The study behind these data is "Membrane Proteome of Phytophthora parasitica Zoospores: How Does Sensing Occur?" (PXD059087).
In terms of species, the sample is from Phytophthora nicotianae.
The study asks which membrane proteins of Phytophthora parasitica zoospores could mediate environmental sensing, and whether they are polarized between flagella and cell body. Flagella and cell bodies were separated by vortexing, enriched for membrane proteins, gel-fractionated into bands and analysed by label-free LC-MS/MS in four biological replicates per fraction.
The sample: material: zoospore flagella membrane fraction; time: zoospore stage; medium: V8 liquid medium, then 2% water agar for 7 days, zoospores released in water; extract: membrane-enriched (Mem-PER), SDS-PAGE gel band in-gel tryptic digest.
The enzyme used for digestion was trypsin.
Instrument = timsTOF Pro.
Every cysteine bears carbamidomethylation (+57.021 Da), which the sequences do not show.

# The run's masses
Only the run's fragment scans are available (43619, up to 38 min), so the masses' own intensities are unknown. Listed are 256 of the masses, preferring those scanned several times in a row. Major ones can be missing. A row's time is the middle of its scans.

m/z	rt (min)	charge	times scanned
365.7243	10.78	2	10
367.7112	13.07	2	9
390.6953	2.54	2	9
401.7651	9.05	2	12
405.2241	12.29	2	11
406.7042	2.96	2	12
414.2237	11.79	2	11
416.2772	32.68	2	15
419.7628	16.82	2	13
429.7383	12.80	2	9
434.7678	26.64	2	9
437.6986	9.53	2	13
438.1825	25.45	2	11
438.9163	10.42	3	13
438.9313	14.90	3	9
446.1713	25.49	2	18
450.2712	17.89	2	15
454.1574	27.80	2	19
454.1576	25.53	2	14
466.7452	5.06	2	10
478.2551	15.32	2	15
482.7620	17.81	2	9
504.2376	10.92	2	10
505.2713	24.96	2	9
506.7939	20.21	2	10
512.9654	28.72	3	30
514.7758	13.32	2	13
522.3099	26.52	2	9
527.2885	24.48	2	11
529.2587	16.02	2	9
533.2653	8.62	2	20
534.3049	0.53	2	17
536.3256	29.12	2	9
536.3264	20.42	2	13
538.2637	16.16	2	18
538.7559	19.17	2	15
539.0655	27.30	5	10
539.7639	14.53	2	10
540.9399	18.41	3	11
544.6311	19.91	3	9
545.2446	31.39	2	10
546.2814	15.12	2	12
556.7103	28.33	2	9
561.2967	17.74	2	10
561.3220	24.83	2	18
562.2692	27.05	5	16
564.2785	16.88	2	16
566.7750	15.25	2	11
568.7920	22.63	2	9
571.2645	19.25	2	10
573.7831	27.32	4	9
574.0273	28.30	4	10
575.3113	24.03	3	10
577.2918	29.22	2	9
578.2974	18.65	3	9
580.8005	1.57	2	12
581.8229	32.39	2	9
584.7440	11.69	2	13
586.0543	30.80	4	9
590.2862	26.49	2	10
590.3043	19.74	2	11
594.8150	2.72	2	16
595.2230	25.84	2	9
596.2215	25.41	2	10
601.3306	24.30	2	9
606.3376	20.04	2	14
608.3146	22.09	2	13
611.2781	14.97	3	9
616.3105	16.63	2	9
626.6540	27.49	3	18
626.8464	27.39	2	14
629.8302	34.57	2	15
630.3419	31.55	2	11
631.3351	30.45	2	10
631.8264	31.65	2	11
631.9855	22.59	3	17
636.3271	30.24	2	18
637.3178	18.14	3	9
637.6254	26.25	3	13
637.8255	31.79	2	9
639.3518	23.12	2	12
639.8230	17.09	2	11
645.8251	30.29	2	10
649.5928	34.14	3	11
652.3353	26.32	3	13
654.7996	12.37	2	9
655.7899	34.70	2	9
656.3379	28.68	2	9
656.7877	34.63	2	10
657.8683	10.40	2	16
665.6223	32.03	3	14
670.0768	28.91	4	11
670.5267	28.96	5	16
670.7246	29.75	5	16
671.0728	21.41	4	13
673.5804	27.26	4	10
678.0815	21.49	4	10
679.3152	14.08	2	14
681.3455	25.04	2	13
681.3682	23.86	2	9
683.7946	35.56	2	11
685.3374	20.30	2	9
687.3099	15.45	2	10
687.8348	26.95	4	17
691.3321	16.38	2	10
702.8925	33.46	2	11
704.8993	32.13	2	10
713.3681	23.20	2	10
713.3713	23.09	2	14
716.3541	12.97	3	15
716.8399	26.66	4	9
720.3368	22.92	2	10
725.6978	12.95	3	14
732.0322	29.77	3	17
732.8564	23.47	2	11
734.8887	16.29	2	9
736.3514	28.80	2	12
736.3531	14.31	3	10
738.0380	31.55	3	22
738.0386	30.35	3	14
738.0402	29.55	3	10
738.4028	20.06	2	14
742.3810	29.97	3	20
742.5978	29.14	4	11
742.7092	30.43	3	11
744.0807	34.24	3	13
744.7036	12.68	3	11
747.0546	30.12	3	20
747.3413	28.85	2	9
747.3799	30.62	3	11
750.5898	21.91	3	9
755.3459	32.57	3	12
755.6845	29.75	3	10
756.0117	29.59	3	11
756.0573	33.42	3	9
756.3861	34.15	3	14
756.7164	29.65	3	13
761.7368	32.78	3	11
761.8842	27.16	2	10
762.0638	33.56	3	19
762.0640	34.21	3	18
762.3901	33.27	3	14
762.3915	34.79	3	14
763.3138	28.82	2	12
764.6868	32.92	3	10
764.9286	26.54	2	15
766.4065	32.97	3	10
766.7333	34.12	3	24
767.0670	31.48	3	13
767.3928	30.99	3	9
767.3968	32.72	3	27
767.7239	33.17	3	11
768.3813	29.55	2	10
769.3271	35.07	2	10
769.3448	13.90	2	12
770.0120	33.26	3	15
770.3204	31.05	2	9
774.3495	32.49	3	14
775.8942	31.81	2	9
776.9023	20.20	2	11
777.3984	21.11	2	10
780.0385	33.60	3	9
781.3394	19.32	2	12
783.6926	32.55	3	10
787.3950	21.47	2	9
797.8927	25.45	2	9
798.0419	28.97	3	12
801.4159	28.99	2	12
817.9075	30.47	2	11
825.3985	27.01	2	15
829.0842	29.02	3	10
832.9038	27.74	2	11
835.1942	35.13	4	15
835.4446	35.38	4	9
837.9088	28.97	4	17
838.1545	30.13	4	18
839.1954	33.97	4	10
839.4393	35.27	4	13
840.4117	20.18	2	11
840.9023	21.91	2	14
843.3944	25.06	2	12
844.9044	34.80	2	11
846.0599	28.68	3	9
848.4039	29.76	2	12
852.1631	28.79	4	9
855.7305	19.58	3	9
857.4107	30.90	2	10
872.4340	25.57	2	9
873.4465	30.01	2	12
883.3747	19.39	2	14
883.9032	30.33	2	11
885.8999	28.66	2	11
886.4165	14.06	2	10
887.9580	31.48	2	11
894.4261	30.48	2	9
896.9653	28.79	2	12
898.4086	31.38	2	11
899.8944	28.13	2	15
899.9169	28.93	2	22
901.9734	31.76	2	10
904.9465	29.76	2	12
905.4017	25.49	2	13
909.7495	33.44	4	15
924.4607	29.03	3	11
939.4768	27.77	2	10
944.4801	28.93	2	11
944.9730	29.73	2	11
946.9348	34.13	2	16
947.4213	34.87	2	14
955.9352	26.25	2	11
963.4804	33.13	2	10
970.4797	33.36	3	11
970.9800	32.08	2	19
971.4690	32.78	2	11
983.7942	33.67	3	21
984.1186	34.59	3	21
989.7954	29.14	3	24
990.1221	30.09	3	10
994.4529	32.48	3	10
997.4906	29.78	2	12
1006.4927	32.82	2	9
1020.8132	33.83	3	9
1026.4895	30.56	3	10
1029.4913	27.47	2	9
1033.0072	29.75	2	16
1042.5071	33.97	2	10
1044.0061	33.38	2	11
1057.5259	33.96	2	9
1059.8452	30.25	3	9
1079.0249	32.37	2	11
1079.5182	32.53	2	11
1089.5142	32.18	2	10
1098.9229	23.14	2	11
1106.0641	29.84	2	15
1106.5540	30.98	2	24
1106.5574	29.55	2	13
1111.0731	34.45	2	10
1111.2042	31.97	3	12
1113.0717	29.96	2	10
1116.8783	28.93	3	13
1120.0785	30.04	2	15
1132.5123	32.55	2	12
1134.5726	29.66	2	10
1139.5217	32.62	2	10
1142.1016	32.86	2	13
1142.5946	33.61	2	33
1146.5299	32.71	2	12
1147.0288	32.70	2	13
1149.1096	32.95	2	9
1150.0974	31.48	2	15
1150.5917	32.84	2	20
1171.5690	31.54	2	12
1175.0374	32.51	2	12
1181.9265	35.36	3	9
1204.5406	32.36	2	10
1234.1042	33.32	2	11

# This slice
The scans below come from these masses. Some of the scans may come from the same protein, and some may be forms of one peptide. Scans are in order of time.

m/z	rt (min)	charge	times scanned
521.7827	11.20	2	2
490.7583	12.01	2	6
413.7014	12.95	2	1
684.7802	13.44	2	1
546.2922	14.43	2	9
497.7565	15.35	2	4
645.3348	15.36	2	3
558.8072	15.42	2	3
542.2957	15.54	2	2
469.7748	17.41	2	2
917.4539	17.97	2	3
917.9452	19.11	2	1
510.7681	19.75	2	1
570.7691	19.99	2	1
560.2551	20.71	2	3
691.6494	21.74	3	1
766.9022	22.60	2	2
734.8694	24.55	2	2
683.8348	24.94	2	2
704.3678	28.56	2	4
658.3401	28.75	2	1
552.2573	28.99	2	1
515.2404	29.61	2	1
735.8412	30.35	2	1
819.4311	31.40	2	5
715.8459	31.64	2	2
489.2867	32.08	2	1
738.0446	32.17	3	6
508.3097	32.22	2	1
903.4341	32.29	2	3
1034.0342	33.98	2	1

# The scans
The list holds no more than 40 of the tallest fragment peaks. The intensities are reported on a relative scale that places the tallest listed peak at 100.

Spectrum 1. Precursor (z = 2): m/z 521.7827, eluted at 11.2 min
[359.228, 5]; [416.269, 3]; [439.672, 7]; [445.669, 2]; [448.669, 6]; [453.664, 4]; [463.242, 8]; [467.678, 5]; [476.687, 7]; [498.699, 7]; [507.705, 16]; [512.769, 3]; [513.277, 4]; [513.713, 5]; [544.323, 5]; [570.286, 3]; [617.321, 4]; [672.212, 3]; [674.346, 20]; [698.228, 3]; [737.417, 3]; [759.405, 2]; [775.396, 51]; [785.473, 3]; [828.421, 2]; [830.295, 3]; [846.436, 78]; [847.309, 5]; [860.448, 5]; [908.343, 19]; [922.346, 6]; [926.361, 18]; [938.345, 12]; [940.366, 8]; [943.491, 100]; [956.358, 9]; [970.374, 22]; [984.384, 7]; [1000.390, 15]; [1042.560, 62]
Assignment: VPATGEEALR
Probability correct: 99%
Protein: Rab GDP dissociation inhibitor (AM587_10009401, W2G5Z9)
Peak assignments:
  617.32 y5
  674.35 y6
  775.40 y7
  846.44 y8
  943.49 y9
  828.42 y8-H2O
  463.24 y9-H2O(2+)
  512.77 p-H2O(2+)
  513.28 p-NH3(2+)
  1042.56 p

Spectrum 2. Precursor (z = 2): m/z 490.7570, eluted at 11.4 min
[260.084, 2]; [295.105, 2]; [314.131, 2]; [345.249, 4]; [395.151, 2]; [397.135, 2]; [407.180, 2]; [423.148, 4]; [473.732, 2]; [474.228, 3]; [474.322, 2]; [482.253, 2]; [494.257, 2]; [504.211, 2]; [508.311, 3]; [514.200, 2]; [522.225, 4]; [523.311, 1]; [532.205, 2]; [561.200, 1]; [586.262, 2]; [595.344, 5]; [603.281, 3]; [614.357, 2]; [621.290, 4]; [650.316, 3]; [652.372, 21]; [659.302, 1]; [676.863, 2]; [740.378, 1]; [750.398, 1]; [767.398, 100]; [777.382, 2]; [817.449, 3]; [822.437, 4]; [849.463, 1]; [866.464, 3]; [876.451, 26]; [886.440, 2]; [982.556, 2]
Assignment: NVDGSYVVK
Probability correct: 99%
Protein: Rab GDP dissociation inhibitor (AM587_10009401, W2G5Z9)
Peak assignments:
  345.25 y3
  508.31 y4
  595.34 y5
  652.37 y6
  767.40 y7
  866.46 y8
  423.15 internal DGSY

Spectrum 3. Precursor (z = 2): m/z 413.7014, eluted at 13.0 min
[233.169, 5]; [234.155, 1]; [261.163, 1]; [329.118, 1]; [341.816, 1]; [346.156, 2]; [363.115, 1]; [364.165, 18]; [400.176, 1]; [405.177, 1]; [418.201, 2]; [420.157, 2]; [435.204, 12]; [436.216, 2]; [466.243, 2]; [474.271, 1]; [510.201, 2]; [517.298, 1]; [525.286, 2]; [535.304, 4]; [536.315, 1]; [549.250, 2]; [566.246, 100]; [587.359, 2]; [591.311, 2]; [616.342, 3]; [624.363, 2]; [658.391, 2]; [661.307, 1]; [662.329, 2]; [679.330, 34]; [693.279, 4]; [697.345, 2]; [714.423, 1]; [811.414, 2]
Assignment: FIMACGK
Probability correct: 99%
Protein: Rab GDP dissociation inhibitor (AM587_10009401, W2G5Z9)
Peak assignments:
  364.17 y3
  435.20 y4
  566.25 y5
  679.33 y6
  261.16 b2
  346.16 y3-H2O
  233.17 a2
  363.12 internal MAC

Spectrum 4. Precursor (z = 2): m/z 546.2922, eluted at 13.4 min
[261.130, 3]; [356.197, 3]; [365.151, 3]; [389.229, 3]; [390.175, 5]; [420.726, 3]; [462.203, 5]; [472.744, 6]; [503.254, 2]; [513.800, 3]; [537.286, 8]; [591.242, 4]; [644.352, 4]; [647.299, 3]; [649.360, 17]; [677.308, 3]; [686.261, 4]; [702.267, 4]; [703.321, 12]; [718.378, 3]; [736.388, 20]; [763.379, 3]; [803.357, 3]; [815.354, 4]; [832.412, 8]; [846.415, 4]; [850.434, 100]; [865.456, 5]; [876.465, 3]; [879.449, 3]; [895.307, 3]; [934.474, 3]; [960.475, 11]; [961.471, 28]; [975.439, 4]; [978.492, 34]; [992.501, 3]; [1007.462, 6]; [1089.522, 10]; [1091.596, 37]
Assignment: IQNSPYEIK
Probability correct: 99%
Protein: Transmembrane 9 superfamily member (AM587_10009140, A0A0W8C3Z3)
Peak assignments:
  649.36 y5
  736.39 y6
  850.43 y7
  978.49 y8
  356.20 b3
  718.38 y6-H2O
  832.41 y7-H2O
  960.48 y8-H2O
  961.47 y8-NH3
  815.35 b7-NH3
  537.29 p-H2O(2+)
  462.20 internal NSPY
  503.25 internal PYEI

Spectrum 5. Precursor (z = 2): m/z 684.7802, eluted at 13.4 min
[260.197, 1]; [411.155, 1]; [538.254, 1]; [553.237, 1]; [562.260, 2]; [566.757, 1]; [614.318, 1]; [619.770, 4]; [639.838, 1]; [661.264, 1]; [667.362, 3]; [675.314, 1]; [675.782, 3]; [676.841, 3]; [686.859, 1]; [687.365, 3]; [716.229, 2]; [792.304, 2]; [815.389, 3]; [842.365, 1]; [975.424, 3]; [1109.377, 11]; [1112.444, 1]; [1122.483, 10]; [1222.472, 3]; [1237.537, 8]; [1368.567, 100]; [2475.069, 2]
Assignment: MDFCEHSSDLK
Probability correct: 99%
Protein: Transmembrane 9 superfamily member (AM587_10009140, A0A0W8C3Z3)
Peak assignments:
  260.20 y2
  815.39 y7
  975.42 y8
  1122.48 y9
  1237.54 y10
  1109.38 b9
  1222.47 b10
  553.24 y9-NH3(2+)
  675.78 p-H2O(2+)
  1368.57 p

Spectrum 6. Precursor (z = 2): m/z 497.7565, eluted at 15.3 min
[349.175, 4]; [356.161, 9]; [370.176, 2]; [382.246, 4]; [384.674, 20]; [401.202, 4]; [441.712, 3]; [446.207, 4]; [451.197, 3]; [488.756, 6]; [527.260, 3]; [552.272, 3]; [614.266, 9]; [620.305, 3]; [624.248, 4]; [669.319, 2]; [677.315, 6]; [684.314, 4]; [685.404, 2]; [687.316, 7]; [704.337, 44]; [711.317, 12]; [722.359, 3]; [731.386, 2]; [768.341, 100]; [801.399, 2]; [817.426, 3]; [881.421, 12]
Assignment: LLGPYM[Oxidation]ER
Probability correct: 99%
Protein: Rab GDP dissociation inhibitor (AM587_10009401, W2G5Z9)
Peak assignments:
  451.20 y3
  614.27 y4
  711.32 y5
  356.16 y5(2+)
  768.34 y6
  384.67 y6(2+)
  881.42 y7
  704.34 y6-CH4SO
  817.43 y7-CH4SO
  488.76 p-H2O(2+)

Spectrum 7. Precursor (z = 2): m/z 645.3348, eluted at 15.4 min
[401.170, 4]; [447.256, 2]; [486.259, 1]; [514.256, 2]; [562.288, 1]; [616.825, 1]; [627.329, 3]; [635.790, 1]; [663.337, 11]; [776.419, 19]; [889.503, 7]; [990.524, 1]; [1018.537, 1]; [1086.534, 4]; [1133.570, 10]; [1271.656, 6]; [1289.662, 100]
Assignment: GVDEILTDKDGK
Probability correct: 99%
Protein: Rab GDP dissociation inhibitor (AM587_10009401, W2G5Z9)
Peak assignments:
  447.26 y4
  562.29 y5
  663.34 y6
  776.42 y7
  889.50 y8
  1018.54 y9
  1133.57 y10
  616.83 y11(2+)
  401.17 b4
  514.26 b5
  627.33 b6
  486.26 b9(2+)
  1086.53 b10
  1289.66 p

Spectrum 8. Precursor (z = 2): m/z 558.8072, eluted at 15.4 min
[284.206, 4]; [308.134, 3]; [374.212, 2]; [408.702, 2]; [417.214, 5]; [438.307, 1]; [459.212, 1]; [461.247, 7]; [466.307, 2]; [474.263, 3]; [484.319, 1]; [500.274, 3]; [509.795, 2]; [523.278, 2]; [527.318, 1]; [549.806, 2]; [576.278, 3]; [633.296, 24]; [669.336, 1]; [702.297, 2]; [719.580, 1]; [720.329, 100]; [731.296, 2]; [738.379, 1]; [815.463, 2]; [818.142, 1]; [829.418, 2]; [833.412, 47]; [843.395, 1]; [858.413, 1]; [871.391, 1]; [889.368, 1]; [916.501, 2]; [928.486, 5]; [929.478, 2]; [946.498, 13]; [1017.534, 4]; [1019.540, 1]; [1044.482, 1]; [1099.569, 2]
Assignment: VALLSGDSQAR
Probability correct: 99%
Protein: ABC transporter B family member 2 (AM588_10010238, A0A0W8D5U5)
Peak assignments:
  374.21 y3
  461.25 y4
  576.28 y5
  633.30 y6
  720.33 y7
  833.41 y8
  417.21 y8(2+)
  946.50 y9
  1017.53 y10
  484.32 b5
  928.49 y9-H2O
  929.48 y9-NH3
  466.31 b5-H2O

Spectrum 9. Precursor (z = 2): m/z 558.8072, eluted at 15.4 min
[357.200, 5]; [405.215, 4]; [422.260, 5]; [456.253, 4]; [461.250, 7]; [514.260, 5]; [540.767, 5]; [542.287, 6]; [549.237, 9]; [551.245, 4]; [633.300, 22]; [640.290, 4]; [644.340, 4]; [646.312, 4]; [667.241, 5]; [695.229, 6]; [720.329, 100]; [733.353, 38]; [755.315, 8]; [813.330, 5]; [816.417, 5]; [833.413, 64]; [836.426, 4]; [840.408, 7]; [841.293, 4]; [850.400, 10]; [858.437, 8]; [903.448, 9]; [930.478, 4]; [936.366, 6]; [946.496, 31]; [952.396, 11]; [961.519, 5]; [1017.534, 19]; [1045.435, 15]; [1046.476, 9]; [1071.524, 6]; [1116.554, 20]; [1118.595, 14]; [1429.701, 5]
The same precursor as scan 8 and at about the same time. Recurring here: scan 8's y4, y6, y7, y8, y9 and y10.
Assignment: VALLSGDSQAR
Probability correct: 99%
Protein: ABC transporter B family member 2 (AM588_10010238, A0A0W8D5U5)
Peak assignments:
  461.25 y4
  633.30 y6
  720.33 y7
  833.41 y8
  946.50 y9
  1017.53 y10

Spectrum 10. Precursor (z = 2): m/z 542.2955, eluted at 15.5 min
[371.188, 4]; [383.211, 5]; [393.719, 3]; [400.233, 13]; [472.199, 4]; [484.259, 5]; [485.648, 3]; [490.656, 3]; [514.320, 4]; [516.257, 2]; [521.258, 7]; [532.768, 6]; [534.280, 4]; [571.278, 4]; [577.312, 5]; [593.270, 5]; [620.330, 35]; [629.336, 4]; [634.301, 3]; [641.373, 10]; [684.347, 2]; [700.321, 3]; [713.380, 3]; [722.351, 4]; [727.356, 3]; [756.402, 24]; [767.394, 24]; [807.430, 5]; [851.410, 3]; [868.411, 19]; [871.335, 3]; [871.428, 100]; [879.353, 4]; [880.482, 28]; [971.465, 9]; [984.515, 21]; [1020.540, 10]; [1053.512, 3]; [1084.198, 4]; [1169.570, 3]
Assignment: VLDDQLPQR
Probability correct: 99%
Protein: Copine C-terminal domain-containing protein (L917_07837, W2L9R7)
Peak assignments:
  400.23 y3
  641.37 y5
  756.40 y6
  871.43 y7
  984.52 y8
  571.28 b5
  684.35 b6
  383.21 y3-NH3

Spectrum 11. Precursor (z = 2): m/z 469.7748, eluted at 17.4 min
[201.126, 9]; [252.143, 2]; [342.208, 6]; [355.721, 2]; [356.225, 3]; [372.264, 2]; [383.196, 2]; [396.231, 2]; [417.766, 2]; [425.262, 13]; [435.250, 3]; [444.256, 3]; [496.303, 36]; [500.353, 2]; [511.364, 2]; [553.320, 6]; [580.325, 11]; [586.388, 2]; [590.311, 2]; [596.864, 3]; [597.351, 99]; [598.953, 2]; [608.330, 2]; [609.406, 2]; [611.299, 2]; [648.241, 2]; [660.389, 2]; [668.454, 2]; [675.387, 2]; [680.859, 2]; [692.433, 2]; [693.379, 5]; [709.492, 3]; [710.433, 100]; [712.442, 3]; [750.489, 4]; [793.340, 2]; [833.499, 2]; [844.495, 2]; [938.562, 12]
Assignment: DIITAIHR
Probability correct: 99%
Protein: Ras-related protein Rab-11B (AM587_10007510, W2IAA8)
Peak assignments:
  425.26 y3
  496.30 y4
  597.35 y5
  710.43 y6
  355.72 y6(2+)
  342.21 b3
  580.33 y5-NH3
  692.43 y6-H2O
  201.13 a2

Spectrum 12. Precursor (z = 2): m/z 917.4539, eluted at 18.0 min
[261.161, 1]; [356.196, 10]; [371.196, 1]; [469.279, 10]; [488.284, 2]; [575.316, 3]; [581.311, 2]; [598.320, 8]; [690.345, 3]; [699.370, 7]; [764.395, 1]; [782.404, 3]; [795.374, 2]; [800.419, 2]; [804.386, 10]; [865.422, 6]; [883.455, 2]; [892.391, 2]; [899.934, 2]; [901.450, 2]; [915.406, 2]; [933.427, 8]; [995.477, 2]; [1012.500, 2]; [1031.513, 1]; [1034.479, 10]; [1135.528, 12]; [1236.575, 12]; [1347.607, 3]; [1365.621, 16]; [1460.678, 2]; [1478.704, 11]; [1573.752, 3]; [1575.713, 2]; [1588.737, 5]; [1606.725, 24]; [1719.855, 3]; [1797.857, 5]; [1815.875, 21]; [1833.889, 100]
Assignment: NLQIETTTENDSNINK
Probability correct: 99%
Protein: Cytochrome c oxidase subunit 3 (AM587_10002281, A0A0W8CRM2)
Peak assignments:
  488.28 y4
  575.32 y5
  690.35 y6
  804.39 y7
  933.43 y8
  1034.48 y9
  1135.53 y10
  1236.58 y11
  1365.62 y12
  1478.70 y13
  1719.86 y15
  356.20 b3
  469.28 b4
  598.32 b5
  699.37 b6
  800.42 b7
  1573.75 b14
  1347.61 y12-H2O
  1588.74 y14-H2O
  795.37 y14-NH3(2+)
  782.40 b7-H2O
  883.46 b8-H2O
  1012.50 b9-H2O
  1833.89 p
  371.20 internal QIE

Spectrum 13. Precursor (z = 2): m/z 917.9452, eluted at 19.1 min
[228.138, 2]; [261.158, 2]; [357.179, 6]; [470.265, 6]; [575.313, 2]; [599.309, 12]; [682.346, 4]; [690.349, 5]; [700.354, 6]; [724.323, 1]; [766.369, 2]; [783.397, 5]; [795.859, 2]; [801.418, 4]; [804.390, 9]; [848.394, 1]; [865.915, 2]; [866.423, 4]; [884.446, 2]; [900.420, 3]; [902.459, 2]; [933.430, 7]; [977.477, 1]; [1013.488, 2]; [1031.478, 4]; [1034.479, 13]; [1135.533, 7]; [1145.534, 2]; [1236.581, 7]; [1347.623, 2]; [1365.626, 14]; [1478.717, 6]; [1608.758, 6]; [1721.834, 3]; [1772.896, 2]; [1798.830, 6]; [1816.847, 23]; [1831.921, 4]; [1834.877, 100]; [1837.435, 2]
Against scan 12, the neutral mass is about 0.98 Da heavier. The peaks in common include scan 12's y6, y7, y8, y9, y10, y11, y12 and y13. Shifted by that mass: scan 12's b3 to 357.18, b4 to 470.27, b5 to 599.31, b6 to 700.35, b7 to 801.42.
Assignment: N[Deamidated]LQIETTTENDSNINK
Probability correct: 65%
Other possibilities: NLQ[Deamidated]IETTTENDSNINK, probability 35%
These differ only in where the modification sits.
Protein: Cytochrome c oxidase subunit 3 (AM587_10002281, A0A0W8CRM2)
Peak assignments, assuming the first:
  261.16 y2
  575.31 y5
  690.35 y6
  804.39 y7
  933.43 y8
  1034.48 y9
  1135.53 y10
  1236.58 y11
  1365.63 y12
  1478.72 y13
  357.18 b3
  470.27 b4
  599.31 b5
  700.35 b6
  801.42 b7
  902.46 b8
  1145.53 b10
  1347.62 y12-H2O
  682.35 b6-H2O
  783.40 b7-H2O
  884.45 b8-H2O
  1013.49 b9-H2O
  1834.88 p
  228.14 internal NI

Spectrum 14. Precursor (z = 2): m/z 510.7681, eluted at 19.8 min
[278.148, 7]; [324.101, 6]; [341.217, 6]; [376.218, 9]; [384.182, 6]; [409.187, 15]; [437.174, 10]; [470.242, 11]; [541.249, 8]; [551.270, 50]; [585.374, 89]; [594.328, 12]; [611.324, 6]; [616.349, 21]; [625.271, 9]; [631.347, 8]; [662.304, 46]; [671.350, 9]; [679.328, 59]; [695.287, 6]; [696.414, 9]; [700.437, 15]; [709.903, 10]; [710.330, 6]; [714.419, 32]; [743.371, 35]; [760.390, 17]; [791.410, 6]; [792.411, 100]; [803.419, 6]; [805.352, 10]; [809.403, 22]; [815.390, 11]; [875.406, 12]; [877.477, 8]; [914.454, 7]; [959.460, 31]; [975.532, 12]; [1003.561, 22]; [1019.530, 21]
Assignment: EVLQAAMMK
Probability correct: 99%
Protein: Uncharacterized protein (AM587_10004735, A0A0W8DYY4)
Peak assignments:
  278.15 y2
  409.19 y3
  551.27 y5
  679.33 y6
  792.41 y7
  743.37 b7
  662.30 y6-NH3
  594.33 b6-H2O
  341.22 internal VLQ

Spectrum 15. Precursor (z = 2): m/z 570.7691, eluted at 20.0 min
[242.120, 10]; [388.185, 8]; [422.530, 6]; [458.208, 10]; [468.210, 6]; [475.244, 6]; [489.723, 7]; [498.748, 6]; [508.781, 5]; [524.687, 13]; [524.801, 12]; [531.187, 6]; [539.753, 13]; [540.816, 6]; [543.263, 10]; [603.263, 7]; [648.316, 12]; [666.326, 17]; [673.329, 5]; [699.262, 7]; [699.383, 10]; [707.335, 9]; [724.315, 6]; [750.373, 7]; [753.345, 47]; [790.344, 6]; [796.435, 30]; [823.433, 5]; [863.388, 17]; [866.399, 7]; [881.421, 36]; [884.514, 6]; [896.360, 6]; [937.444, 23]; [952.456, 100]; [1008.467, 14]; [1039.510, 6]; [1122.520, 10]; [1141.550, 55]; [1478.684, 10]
Assignment: TSAQSWFADK
Probability correct: 90%
Protein: Uncharacterized protein (AM587_10003502, W2JA08)
Peak assignments:
  666.33 y5
  881.42 y7
  952.46 y8
  388.19 b4
  648.32 y5-H2O
  790.34 b7-H2O

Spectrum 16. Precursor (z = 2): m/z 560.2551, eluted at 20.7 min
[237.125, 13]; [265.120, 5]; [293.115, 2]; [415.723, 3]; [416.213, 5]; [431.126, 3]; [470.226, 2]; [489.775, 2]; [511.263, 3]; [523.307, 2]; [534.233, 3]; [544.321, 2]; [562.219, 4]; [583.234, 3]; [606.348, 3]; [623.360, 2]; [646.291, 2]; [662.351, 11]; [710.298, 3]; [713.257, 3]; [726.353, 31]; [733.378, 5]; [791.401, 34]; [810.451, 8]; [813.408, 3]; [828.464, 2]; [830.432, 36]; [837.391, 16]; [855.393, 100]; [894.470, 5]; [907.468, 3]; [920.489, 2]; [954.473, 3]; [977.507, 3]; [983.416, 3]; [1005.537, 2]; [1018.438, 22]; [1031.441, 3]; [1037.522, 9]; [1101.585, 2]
Assignment: TYEGM[Oxidation]DLFK
Probability correct: 95%
Protein: Rab GDP dissociation inhibitor (AM587_10009401, W2G5Z9)
Peak assignments:
  726.35 y6
  855.39 y7
  1018.44 y8
  265.12 b2
  713.26 b6
  662.35 y6-CH4SO
  791.40 y7-CH4SO
  837.39 y7-H2O
  237.13 a2
  293.12 internal YE

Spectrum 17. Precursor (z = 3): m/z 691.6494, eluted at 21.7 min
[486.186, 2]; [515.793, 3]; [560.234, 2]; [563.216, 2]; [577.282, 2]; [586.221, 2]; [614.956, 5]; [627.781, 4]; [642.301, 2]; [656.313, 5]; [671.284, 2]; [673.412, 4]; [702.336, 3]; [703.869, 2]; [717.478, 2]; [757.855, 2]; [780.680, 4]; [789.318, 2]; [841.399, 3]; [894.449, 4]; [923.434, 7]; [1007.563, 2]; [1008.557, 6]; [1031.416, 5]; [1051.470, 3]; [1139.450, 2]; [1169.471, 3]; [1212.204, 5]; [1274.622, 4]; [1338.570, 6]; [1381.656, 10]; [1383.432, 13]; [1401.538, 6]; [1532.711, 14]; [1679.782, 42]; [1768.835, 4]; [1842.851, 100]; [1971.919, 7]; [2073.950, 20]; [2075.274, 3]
Assignment: TEYFEEEDDKDVANAVAK
Probability correct: 70%
Protein: Uncharacterized protein (AM587_10004735, A0A0W8DYY4), if the peptide is right
Peak assignments:
  1274.62 y12
  702.34 y13(2+)
  1532.71 y14
  1679.78 y15
  1842.85 y16
  614.96 y16(3+)
  1971.92 y17
  1401.54 b11
  757.86 y14-H2O(2+)

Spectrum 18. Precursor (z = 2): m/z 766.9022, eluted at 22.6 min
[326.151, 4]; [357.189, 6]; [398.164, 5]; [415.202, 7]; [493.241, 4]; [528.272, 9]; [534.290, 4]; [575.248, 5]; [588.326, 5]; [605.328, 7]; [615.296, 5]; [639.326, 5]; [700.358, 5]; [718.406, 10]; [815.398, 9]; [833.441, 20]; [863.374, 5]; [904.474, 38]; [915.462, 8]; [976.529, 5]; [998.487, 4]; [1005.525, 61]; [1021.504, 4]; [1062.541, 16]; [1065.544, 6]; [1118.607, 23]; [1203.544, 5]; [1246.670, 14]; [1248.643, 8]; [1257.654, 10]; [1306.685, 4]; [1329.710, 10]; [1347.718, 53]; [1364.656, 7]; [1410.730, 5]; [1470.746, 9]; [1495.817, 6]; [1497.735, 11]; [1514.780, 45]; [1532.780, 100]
Assignment: NATGALTADLATNATK
Probability correct: 99%
Protein: ABC transporter B family member 2 (AM588_10010238, A0A0W8D5U5)
Peak assignments:
  534.29 y5
  605.33 y6
  718.41 y7
  833.44 y8
  904.47 y9
  1005.53 y10
  1118.61 y11
  1246.67 y13
  1347.72 y14
  528.27 b6
  700.36 b8
  815.40 b9
  1329.71 y14-H2O
  326.15 b4-H2O
  398.16 b5-NH3

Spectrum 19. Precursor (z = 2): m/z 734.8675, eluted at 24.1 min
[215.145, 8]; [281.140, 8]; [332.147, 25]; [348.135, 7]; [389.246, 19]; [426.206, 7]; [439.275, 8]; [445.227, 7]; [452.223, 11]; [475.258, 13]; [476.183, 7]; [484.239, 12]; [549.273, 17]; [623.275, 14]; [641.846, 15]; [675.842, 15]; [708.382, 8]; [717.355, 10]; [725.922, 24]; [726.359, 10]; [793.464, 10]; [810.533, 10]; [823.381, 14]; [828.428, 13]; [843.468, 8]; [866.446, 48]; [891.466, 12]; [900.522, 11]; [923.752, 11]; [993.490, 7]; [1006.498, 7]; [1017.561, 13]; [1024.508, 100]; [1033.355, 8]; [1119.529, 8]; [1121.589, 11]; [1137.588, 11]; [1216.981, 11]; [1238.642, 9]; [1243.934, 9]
Assignment: TETIGTGTFDTVAR
Probability correct: 90%
Protein: WLGC domain-containing protein (L914_01589, W2P2C1)
Peak assignments:
  866.45 y8
  484.24 y9(2+)
  1024.51 y10
  1137.59 y11
  1238.64 y12
  332.15 b3
  445.23 b4
  1006.50 y10-H2O
  675.84 y13-NH3(2+)
  726.36 p-NH3(2+)

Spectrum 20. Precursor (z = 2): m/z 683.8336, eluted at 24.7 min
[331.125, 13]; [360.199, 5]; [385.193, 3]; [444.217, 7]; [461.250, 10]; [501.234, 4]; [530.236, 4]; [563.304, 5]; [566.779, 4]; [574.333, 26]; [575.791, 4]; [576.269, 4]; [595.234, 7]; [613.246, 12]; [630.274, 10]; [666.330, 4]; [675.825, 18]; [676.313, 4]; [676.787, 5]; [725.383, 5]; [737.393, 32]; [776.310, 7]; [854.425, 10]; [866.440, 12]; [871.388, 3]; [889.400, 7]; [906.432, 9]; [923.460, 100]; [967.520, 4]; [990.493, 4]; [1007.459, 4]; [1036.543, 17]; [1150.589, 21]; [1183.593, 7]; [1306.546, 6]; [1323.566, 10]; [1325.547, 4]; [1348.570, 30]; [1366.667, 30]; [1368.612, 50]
Assignment: SENLGEYLTANR
Probability correct: 99%
Protein: Transmembrane 9 superfamily member (AM587_10009140, A0A0W8C3Z3)
Peak assignments:
  360.20 y3
  461.25 y4
  574.33 y5
  737.39 y6
  866.44 y7
  923.46 y8
  1036.54 y9
  1150.59 y10
  575.79 y10(2+)
  331.13 b3
  501.23 b5
  630.27 b6
  906.43 b8
  1007.46 b9
  613.25 b6-NH3
  776.31 b7-NH3
  889.40 b8-NH3
  1366.67 p

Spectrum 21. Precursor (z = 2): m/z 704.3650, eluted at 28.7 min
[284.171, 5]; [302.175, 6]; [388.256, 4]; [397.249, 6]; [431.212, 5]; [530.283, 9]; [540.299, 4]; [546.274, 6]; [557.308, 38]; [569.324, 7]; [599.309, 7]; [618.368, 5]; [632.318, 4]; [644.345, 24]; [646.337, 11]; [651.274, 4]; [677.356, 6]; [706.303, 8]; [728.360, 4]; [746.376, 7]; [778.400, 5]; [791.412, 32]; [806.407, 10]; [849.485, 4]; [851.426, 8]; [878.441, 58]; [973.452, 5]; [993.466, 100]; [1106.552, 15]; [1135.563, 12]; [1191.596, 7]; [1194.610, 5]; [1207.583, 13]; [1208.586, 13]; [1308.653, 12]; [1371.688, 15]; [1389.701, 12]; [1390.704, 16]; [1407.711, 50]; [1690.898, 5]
Assignment: VTTIDSFSPDGLR
Probability correct: 99%
Protein: ABC transporter B family member 2 (AM588_10010238, A0A0W8D5U5)
Peak assignments:
  557.31 y5
  644.35 y6
  791.41 y7
  878.44 y8
  993.47 y9
  1106.55 y10
  1207.58 y11
  1308.65 y12
  302.18 b3
  530.28 b5
  851.43 b8
  431.21 y8-NH3(2+)
  397.25 b4-H2O
  599.31 b6-H2O
  746.38 b7-H2O
  1208.59 y11 iso1

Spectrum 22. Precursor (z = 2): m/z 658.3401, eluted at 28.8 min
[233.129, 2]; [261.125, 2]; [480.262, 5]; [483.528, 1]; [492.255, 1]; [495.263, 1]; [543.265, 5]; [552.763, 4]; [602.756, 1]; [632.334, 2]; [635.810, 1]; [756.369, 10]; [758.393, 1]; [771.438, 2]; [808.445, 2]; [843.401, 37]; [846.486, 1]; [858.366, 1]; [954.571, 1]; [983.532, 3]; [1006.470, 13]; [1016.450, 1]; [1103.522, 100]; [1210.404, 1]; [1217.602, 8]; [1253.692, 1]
Assignment: VIPYSFEYAAR
Probability correct: 99%
Protein: Transmembrane 9 superfamily member (AM587_10009140, A0A0W8C3Z3)
Peak assignments:
  480.26 y4
  756.37 y6
  843.40 y7
  1006.47 y8
  1103.52 y9
  543.27 y9-H2O(2+)
  233.13 internal PY-CO
  261.13 internal PY

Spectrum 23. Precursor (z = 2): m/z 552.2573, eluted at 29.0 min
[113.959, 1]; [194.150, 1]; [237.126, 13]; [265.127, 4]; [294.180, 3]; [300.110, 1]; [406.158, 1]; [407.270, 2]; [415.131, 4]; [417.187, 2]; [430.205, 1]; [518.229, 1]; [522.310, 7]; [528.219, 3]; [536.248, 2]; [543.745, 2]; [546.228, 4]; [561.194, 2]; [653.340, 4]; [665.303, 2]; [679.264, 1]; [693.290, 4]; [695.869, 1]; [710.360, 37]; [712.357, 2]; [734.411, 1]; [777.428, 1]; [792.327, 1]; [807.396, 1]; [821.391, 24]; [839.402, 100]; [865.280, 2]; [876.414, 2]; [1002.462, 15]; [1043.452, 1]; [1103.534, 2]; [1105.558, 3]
Relative to scan 16, the neutral mass is about 16.00 Da lighter. Shifted by that mass: that scan's y6 to 710.36, y7 to 839.40, y8 to 1002.46.
Assignment: TYEGMDLFK
Probability correct: 99%
Protein: Rab GDP dissociation inhibitor (AM587_10009401, W2G5Z9)
Peak assignments:
  294.18 y2
  407.27 y3
  653.34 y5
  710.36 y6
  839.40 y7
  1002.46 y8
  821.39 y7-H2O
  792.33 b7-H2O
  237.13 a2
  543.75 p-NH3(2+)

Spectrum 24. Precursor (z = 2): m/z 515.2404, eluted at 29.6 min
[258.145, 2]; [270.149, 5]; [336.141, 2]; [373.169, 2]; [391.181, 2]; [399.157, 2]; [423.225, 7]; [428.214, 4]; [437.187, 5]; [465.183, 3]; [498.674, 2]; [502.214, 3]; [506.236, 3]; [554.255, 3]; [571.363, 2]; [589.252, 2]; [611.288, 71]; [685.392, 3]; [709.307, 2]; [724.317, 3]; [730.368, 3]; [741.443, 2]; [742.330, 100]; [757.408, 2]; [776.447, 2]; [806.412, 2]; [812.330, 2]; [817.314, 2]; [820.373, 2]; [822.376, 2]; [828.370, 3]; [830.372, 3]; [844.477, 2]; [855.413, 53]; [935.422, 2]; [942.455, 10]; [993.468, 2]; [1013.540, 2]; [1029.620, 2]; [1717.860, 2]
Assignment: SSLMGMFEK
Probability correct: 99%
Protein: Rab GDP dissociation inhibitor (AM587_10009401, W2G5Z9)
Peak assignments:
  423.23 y3
  611.29 y5
  742.33 y6
  855.41 y7
  428.21 y7(2+)
  942.46 y8
  258.15 y2-H2O
  724.32 y6-H2O
  270.15 b3-H2O
  589.25 b6-H2O
  506.24 p-H2O(2+)
  336.14 internal GMF
  465.18 internal GMFE

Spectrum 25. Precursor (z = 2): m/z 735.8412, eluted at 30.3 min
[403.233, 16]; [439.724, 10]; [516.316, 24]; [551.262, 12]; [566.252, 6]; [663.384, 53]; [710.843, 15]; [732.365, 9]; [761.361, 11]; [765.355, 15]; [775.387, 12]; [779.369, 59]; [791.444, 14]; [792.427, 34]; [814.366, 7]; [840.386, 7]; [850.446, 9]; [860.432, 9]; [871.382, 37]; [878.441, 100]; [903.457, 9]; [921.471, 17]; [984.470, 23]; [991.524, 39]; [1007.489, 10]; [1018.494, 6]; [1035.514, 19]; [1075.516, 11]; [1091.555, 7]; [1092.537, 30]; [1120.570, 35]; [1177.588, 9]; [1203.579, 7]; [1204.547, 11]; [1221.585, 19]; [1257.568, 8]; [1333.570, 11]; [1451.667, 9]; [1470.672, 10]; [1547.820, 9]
Assignment: VNDGTIGFTEMMR
Probability correct: 90%
Protein: ABC transporter B family member 2 (AM588_10010238, A0A0W8D5U5)
Peak assignments:
  566.25 y4
  814.37 y6
  871.38 y7
  984.47 y8
  1257.57 y11
  1470.67 p

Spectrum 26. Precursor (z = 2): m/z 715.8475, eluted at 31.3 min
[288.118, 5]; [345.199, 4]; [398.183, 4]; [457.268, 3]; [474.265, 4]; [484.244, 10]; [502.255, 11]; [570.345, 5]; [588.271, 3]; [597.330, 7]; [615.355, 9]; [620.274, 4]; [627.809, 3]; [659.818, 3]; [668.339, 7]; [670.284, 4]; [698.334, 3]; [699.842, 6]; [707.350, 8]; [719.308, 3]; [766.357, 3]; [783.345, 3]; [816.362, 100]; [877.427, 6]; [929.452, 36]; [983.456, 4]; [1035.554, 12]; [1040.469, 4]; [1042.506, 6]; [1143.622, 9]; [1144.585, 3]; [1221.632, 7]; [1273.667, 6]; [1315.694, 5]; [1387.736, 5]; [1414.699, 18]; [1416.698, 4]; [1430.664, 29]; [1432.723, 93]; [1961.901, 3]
Assignment: SAETLLPMDYYK
Probability correct: 90%
Protein: Transmembrane 9 superfamily member (AM587_10009140, A0A0W8C3Z3)
Peak assignments:
  588.27 y4
  719.31 y5
  816.36 y6
  929.45 y7
  288.12 b3
  502.26 b5
  627.81 y10-H2O(2+)
  484.24 b5-H2O
  597.33 b6-H2O
  707.35 p-NH3(2+)
  457.27 internal ETLL

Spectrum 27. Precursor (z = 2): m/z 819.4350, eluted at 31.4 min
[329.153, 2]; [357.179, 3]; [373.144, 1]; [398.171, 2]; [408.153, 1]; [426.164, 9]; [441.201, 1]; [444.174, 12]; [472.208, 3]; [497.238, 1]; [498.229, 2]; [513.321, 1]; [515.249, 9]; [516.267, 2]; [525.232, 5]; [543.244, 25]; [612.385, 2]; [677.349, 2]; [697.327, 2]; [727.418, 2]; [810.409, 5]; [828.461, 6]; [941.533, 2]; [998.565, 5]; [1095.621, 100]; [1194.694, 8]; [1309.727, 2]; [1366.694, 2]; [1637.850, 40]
Assignment: AGEADVPGLTDVQIPR
Probability correct: 99%
Protein: 40S ribosomal protein S6 (AM587_10015815, W2LNJ7)
Peak assignments:
  513.32 y4
  612.39 y5
  727.42 y6
  828.46 y7
  941.53 y8
  998.57 y9
  1095.62 y10
  1194.69 y11
  1309.73 y12
  329.15 b4
  444.17 b5
  543.24 b6
  697.33 b8
  810.41 b9
  1366.69 b14
  426.16 b5-H2O
  525.23 b6-H2O
  515.25 a6
  1637.85 p

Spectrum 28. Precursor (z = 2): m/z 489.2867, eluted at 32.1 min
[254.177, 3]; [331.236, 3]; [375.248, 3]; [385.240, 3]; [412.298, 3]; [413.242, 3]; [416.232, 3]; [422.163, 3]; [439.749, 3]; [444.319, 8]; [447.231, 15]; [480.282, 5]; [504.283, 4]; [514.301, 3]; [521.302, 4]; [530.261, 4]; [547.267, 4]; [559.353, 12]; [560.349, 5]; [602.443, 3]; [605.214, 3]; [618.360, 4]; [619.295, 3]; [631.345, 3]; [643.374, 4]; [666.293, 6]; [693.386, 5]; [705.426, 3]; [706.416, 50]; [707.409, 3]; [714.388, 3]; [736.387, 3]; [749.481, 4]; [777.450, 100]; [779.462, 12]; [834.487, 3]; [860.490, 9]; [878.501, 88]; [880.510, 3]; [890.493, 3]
Assignment: VTAFDLLAK
Probability correct: 99%
Protein: Importin-5 (AM587_10007305, A0A0W8CLL2)
Peak assignments:
  331.24 y3
  444.32 y4
  559.35 y5
  706.42 y6
  777.45 y7
  878.50 y8
  439.75 y8(2+)
  860.49 y8-H2O
  480.28 p-H2O(2+)
  413.24 internal DLLA

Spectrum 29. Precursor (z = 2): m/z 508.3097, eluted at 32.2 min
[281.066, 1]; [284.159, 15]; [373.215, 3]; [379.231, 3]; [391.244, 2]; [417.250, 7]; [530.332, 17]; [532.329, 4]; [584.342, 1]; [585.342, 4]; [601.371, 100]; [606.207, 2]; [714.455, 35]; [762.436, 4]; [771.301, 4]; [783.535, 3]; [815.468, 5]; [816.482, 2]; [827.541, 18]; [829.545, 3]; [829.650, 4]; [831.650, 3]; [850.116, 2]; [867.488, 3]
Assignment: STLIALIER
Probability correct: 65%
Other possibilities: STLIALLER, probability 30%
These differ only by I and L, which have the same mass.
Protein: ABC transporter B family member 2 (AM588_10010238, A0A0W8D5U5)
Peak assignments, assuming the first:
  417.25 y3
  530.33 y4
  601.37 y5
  714.46 y6
  827.54 y7
  584.34 y5-NH3
  284.16 b3-H2O

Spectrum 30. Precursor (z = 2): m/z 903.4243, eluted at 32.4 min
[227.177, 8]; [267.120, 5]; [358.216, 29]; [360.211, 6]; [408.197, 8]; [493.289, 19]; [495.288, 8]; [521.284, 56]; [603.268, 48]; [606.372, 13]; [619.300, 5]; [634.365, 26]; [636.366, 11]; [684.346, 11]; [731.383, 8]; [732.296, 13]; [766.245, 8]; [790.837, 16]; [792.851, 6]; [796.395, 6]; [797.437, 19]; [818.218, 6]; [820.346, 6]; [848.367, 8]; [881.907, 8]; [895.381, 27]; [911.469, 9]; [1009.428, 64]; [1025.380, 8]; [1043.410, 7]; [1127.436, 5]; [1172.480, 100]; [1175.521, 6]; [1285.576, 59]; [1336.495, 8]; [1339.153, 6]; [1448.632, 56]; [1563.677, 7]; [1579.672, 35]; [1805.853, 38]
Assignment: LIMYIYNYEEDDPK
Probability correct: 99%
Protein: Rab GDP dissociation inhibitor (AM587_10009401, W2G5Z9)
Peak assignments:
  603.27 y5
  732.30 y6
  895.38 y7
  1009.43 y8
  1172.48 y9
  1285.58 y10
  1448.63 y11
  1579.67 y12
  227.18 b2
  358.22 b3
  521.28 b4
  634.37 b5
  797.44 b6
  911.47 b7
  493.29 a4
  606.37 a5
  1805.85 p
  408.20 internal IMY

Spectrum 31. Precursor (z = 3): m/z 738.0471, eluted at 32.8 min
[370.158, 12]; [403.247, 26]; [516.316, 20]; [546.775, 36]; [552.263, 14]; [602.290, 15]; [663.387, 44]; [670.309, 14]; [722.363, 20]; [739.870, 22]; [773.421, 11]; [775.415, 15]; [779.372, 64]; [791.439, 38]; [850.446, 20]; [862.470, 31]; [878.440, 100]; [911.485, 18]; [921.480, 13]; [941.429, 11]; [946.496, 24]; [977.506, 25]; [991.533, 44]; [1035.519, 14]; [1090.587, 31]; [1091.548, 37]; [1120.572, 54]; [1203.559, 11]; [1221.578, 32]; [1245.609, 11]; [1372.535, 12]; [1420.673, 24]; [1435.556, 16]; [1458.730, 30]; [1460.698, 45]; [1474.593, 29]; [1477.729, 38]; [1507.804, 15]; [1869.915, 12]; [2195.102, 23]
Assignment: no confident match
A peptide near this m/z would explain some peaks: LGEHNIDVLEGNEQFINAAK [z=3] - y5 516.32, y6 663.39, b7 779.37, y7 791.44, b8 878.44, y10 1091.55, b13 1420.67

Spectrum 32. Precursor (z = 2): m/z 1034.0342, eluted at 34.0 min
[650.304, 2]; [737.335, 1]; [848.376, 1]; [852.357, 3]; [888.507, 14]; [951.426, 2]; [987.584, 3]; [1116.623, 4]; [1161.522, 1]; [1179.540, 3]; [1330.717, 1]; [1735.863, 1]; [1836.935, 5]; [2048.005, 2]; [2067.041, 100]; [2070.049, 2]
Assignment: VMTGGGFSDVEVPSELTLTK
Probability correct: 90%
Protein: Uncharacterized protein (AM587_10004735, A0A0W8DYY4)
Peak assignments:
  888.51 y8
  987.58 y9
  1116.62 y10
  1330.72 y12
  1735.86 y17
  1836.94 y18
  650.30 b7
  737.34 b8
  852.36 b9
  951.43 b10
  1179.54 b12
  1161.52 b12-H2O
  2067.04 p

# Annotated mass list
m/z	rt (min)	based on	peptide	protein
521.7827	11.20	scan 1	VPATGEEALR	Rab GDP dissociation inhibitor (W2G5Z9)
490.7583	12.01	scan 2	NVDGSYVVK	Rab GDP dissociation inhibitor (W2G5Z9)
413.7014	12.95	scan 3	FIMACGK	Rab GDP dissociation inhibitor (W2G5Z9)
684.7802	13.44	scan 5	MDFCEHSSDLK	Transmembrane 9 superfamily member (A0A0W8C3Z3)
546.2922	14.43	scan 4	IQNSPYEIK	Transmembrane 9 superfamily member (A0A0W8C3Z3)
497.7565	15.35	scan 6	LLGPYM[Oxidation]ER	Rab GDP dissociation inhibitor (W2G5Z9)
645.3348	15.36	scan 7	GVDEILTDKDGK	Rab GDP dissociation inhibitor (W2G5Z9)
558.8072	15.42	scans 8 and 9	VALLSGDSQAR	ABC transporter B family member 2 (A0A0W8D5U5)
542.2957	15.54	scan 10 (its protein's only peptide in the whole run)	VLDDQLPQR	Copine C-terminal domain-containing protein (W2L9R7) (rests on one peptide)
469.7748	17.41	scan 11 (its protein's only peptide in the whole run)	DIITAIHR	Ras-related protein Rab-11B (W2IAA8) (rests on one peptide)
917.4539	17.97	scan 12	NLQIETTTENDSNINK	Cytochrome c oxidase subunit 3 (A0A0W8CRM2)
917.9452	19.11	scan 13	N[Deamidated]LQIETTTENDSNINK (site uncertain)	Cytochrome c oxidase subunit 3 (A0A0W8CRM2)
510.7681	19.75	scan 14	EVLQAAMMK	Uncharacterized protein (A0A0W8DYY4)
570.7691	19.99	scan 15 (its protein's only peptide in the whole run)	TSAQSWFADK	Uncharacterized protein (W2JA08) (rests on one peptide)
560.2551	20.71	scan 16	TYEGM[Oxidation]DLFK	Rab GDP dissociation inhibitor (W2G5Z9)
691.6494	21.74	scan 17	TEYFEEEDDKDVANAVAK (uncertain)	Uncharacterized protein (A0A0W8DYY4), if the peptide is right
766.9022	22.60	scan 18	NATGALTADLATNATK	ABC transporter B family member 2 (A0A0W8D5U5)
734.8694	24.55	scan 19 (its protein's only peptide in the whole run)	TETIGTGTFDTVAR	WLGC domain-containing protein (W2P2C1) (rests on one peptide)
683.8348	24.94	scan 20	SENLGEYLTANR	Transmembrane 9 superfamily member (A0A0W8C3Z3)
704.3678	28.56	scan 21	VTTIDSFSPDGLR	ABC transporter B family member 2 (A0A0W8D5U5)
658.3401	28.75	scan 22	VIPYSFEYAAR	Transmembrane 9 superfamily member (A0A0W8C3Z3)
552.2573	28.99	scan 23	TYEGMDLFK	Rab GDP dissociation inhibitor (W2G5Z9)
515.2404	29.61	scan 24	SSLMGMFEK	Rab GDP dissociation inhibitor (W2G5Z9)
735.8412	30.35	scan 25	VNDGTIGFTEMMR	ABC transporter B family member 2 (A0A0W8D5U5)
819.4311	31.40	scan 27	AGEADVPGLTDVQIPR	40S ribosomal protein S6 (W2LNJ7)
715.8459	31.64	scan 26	SAETLLPMDYYK	Transmembrane 9 superfamily member (A0A0W8C3Z3)
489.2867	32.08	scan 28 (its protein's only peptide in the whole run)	VTAFDLLAK	Importin-5 (A0A0W8CLL2) (rests on one peptide)
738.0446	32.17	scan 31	no label	-
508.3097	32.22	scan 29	STLIALIER (I or L uncertain)	ABC transporter B family member 2 (A0A0W8D5U5)
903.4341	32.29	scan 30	LIMYIYNYEEDDPK	Rab GDP dissociation inhibitor (W2G5Z9)
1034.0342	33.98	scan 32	VMTGGGFSDVEVPSELTLTK	Uncharacterized protein (A0A0W8DYY4)

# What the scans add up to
- Scans 1, 2, 3, 6, 7, 16, 23, 24 and 30: 8 peptides of Rab GDP dissociation inhibitor (AM587_10009401, W2G5Z9). These scans cover residues 98-104, 122-130, 137-155, 161-183, 272-283 and 392-399 of its 462 residues.
- Scans 4, 5, 20, 22 and 26: 5 peptides of Transmembrane 9 superfamily member (AM587_10009140, A0A0W8C3Z3). These scans cover residues 52-63, 76-96, 198-208 and 217-227 of its 643 residues.
- Scans 8, 9, 18, 21, 25 and 29: 5 peptides of ABC transporter B family member 2 (AM588_10010238, A0A0W8D5U5). These scans cover residues 346-354, 721-747, 876-888 and 911-923 of its 1173 residues.
- Scans 14 and 32: 2 peptides of Uncharacterized protein (AM587_10004735, A0A0W8DYY4). These scans cover residues 154-173 and 232-240 of its 923 residues. Scan 17 may belong here too.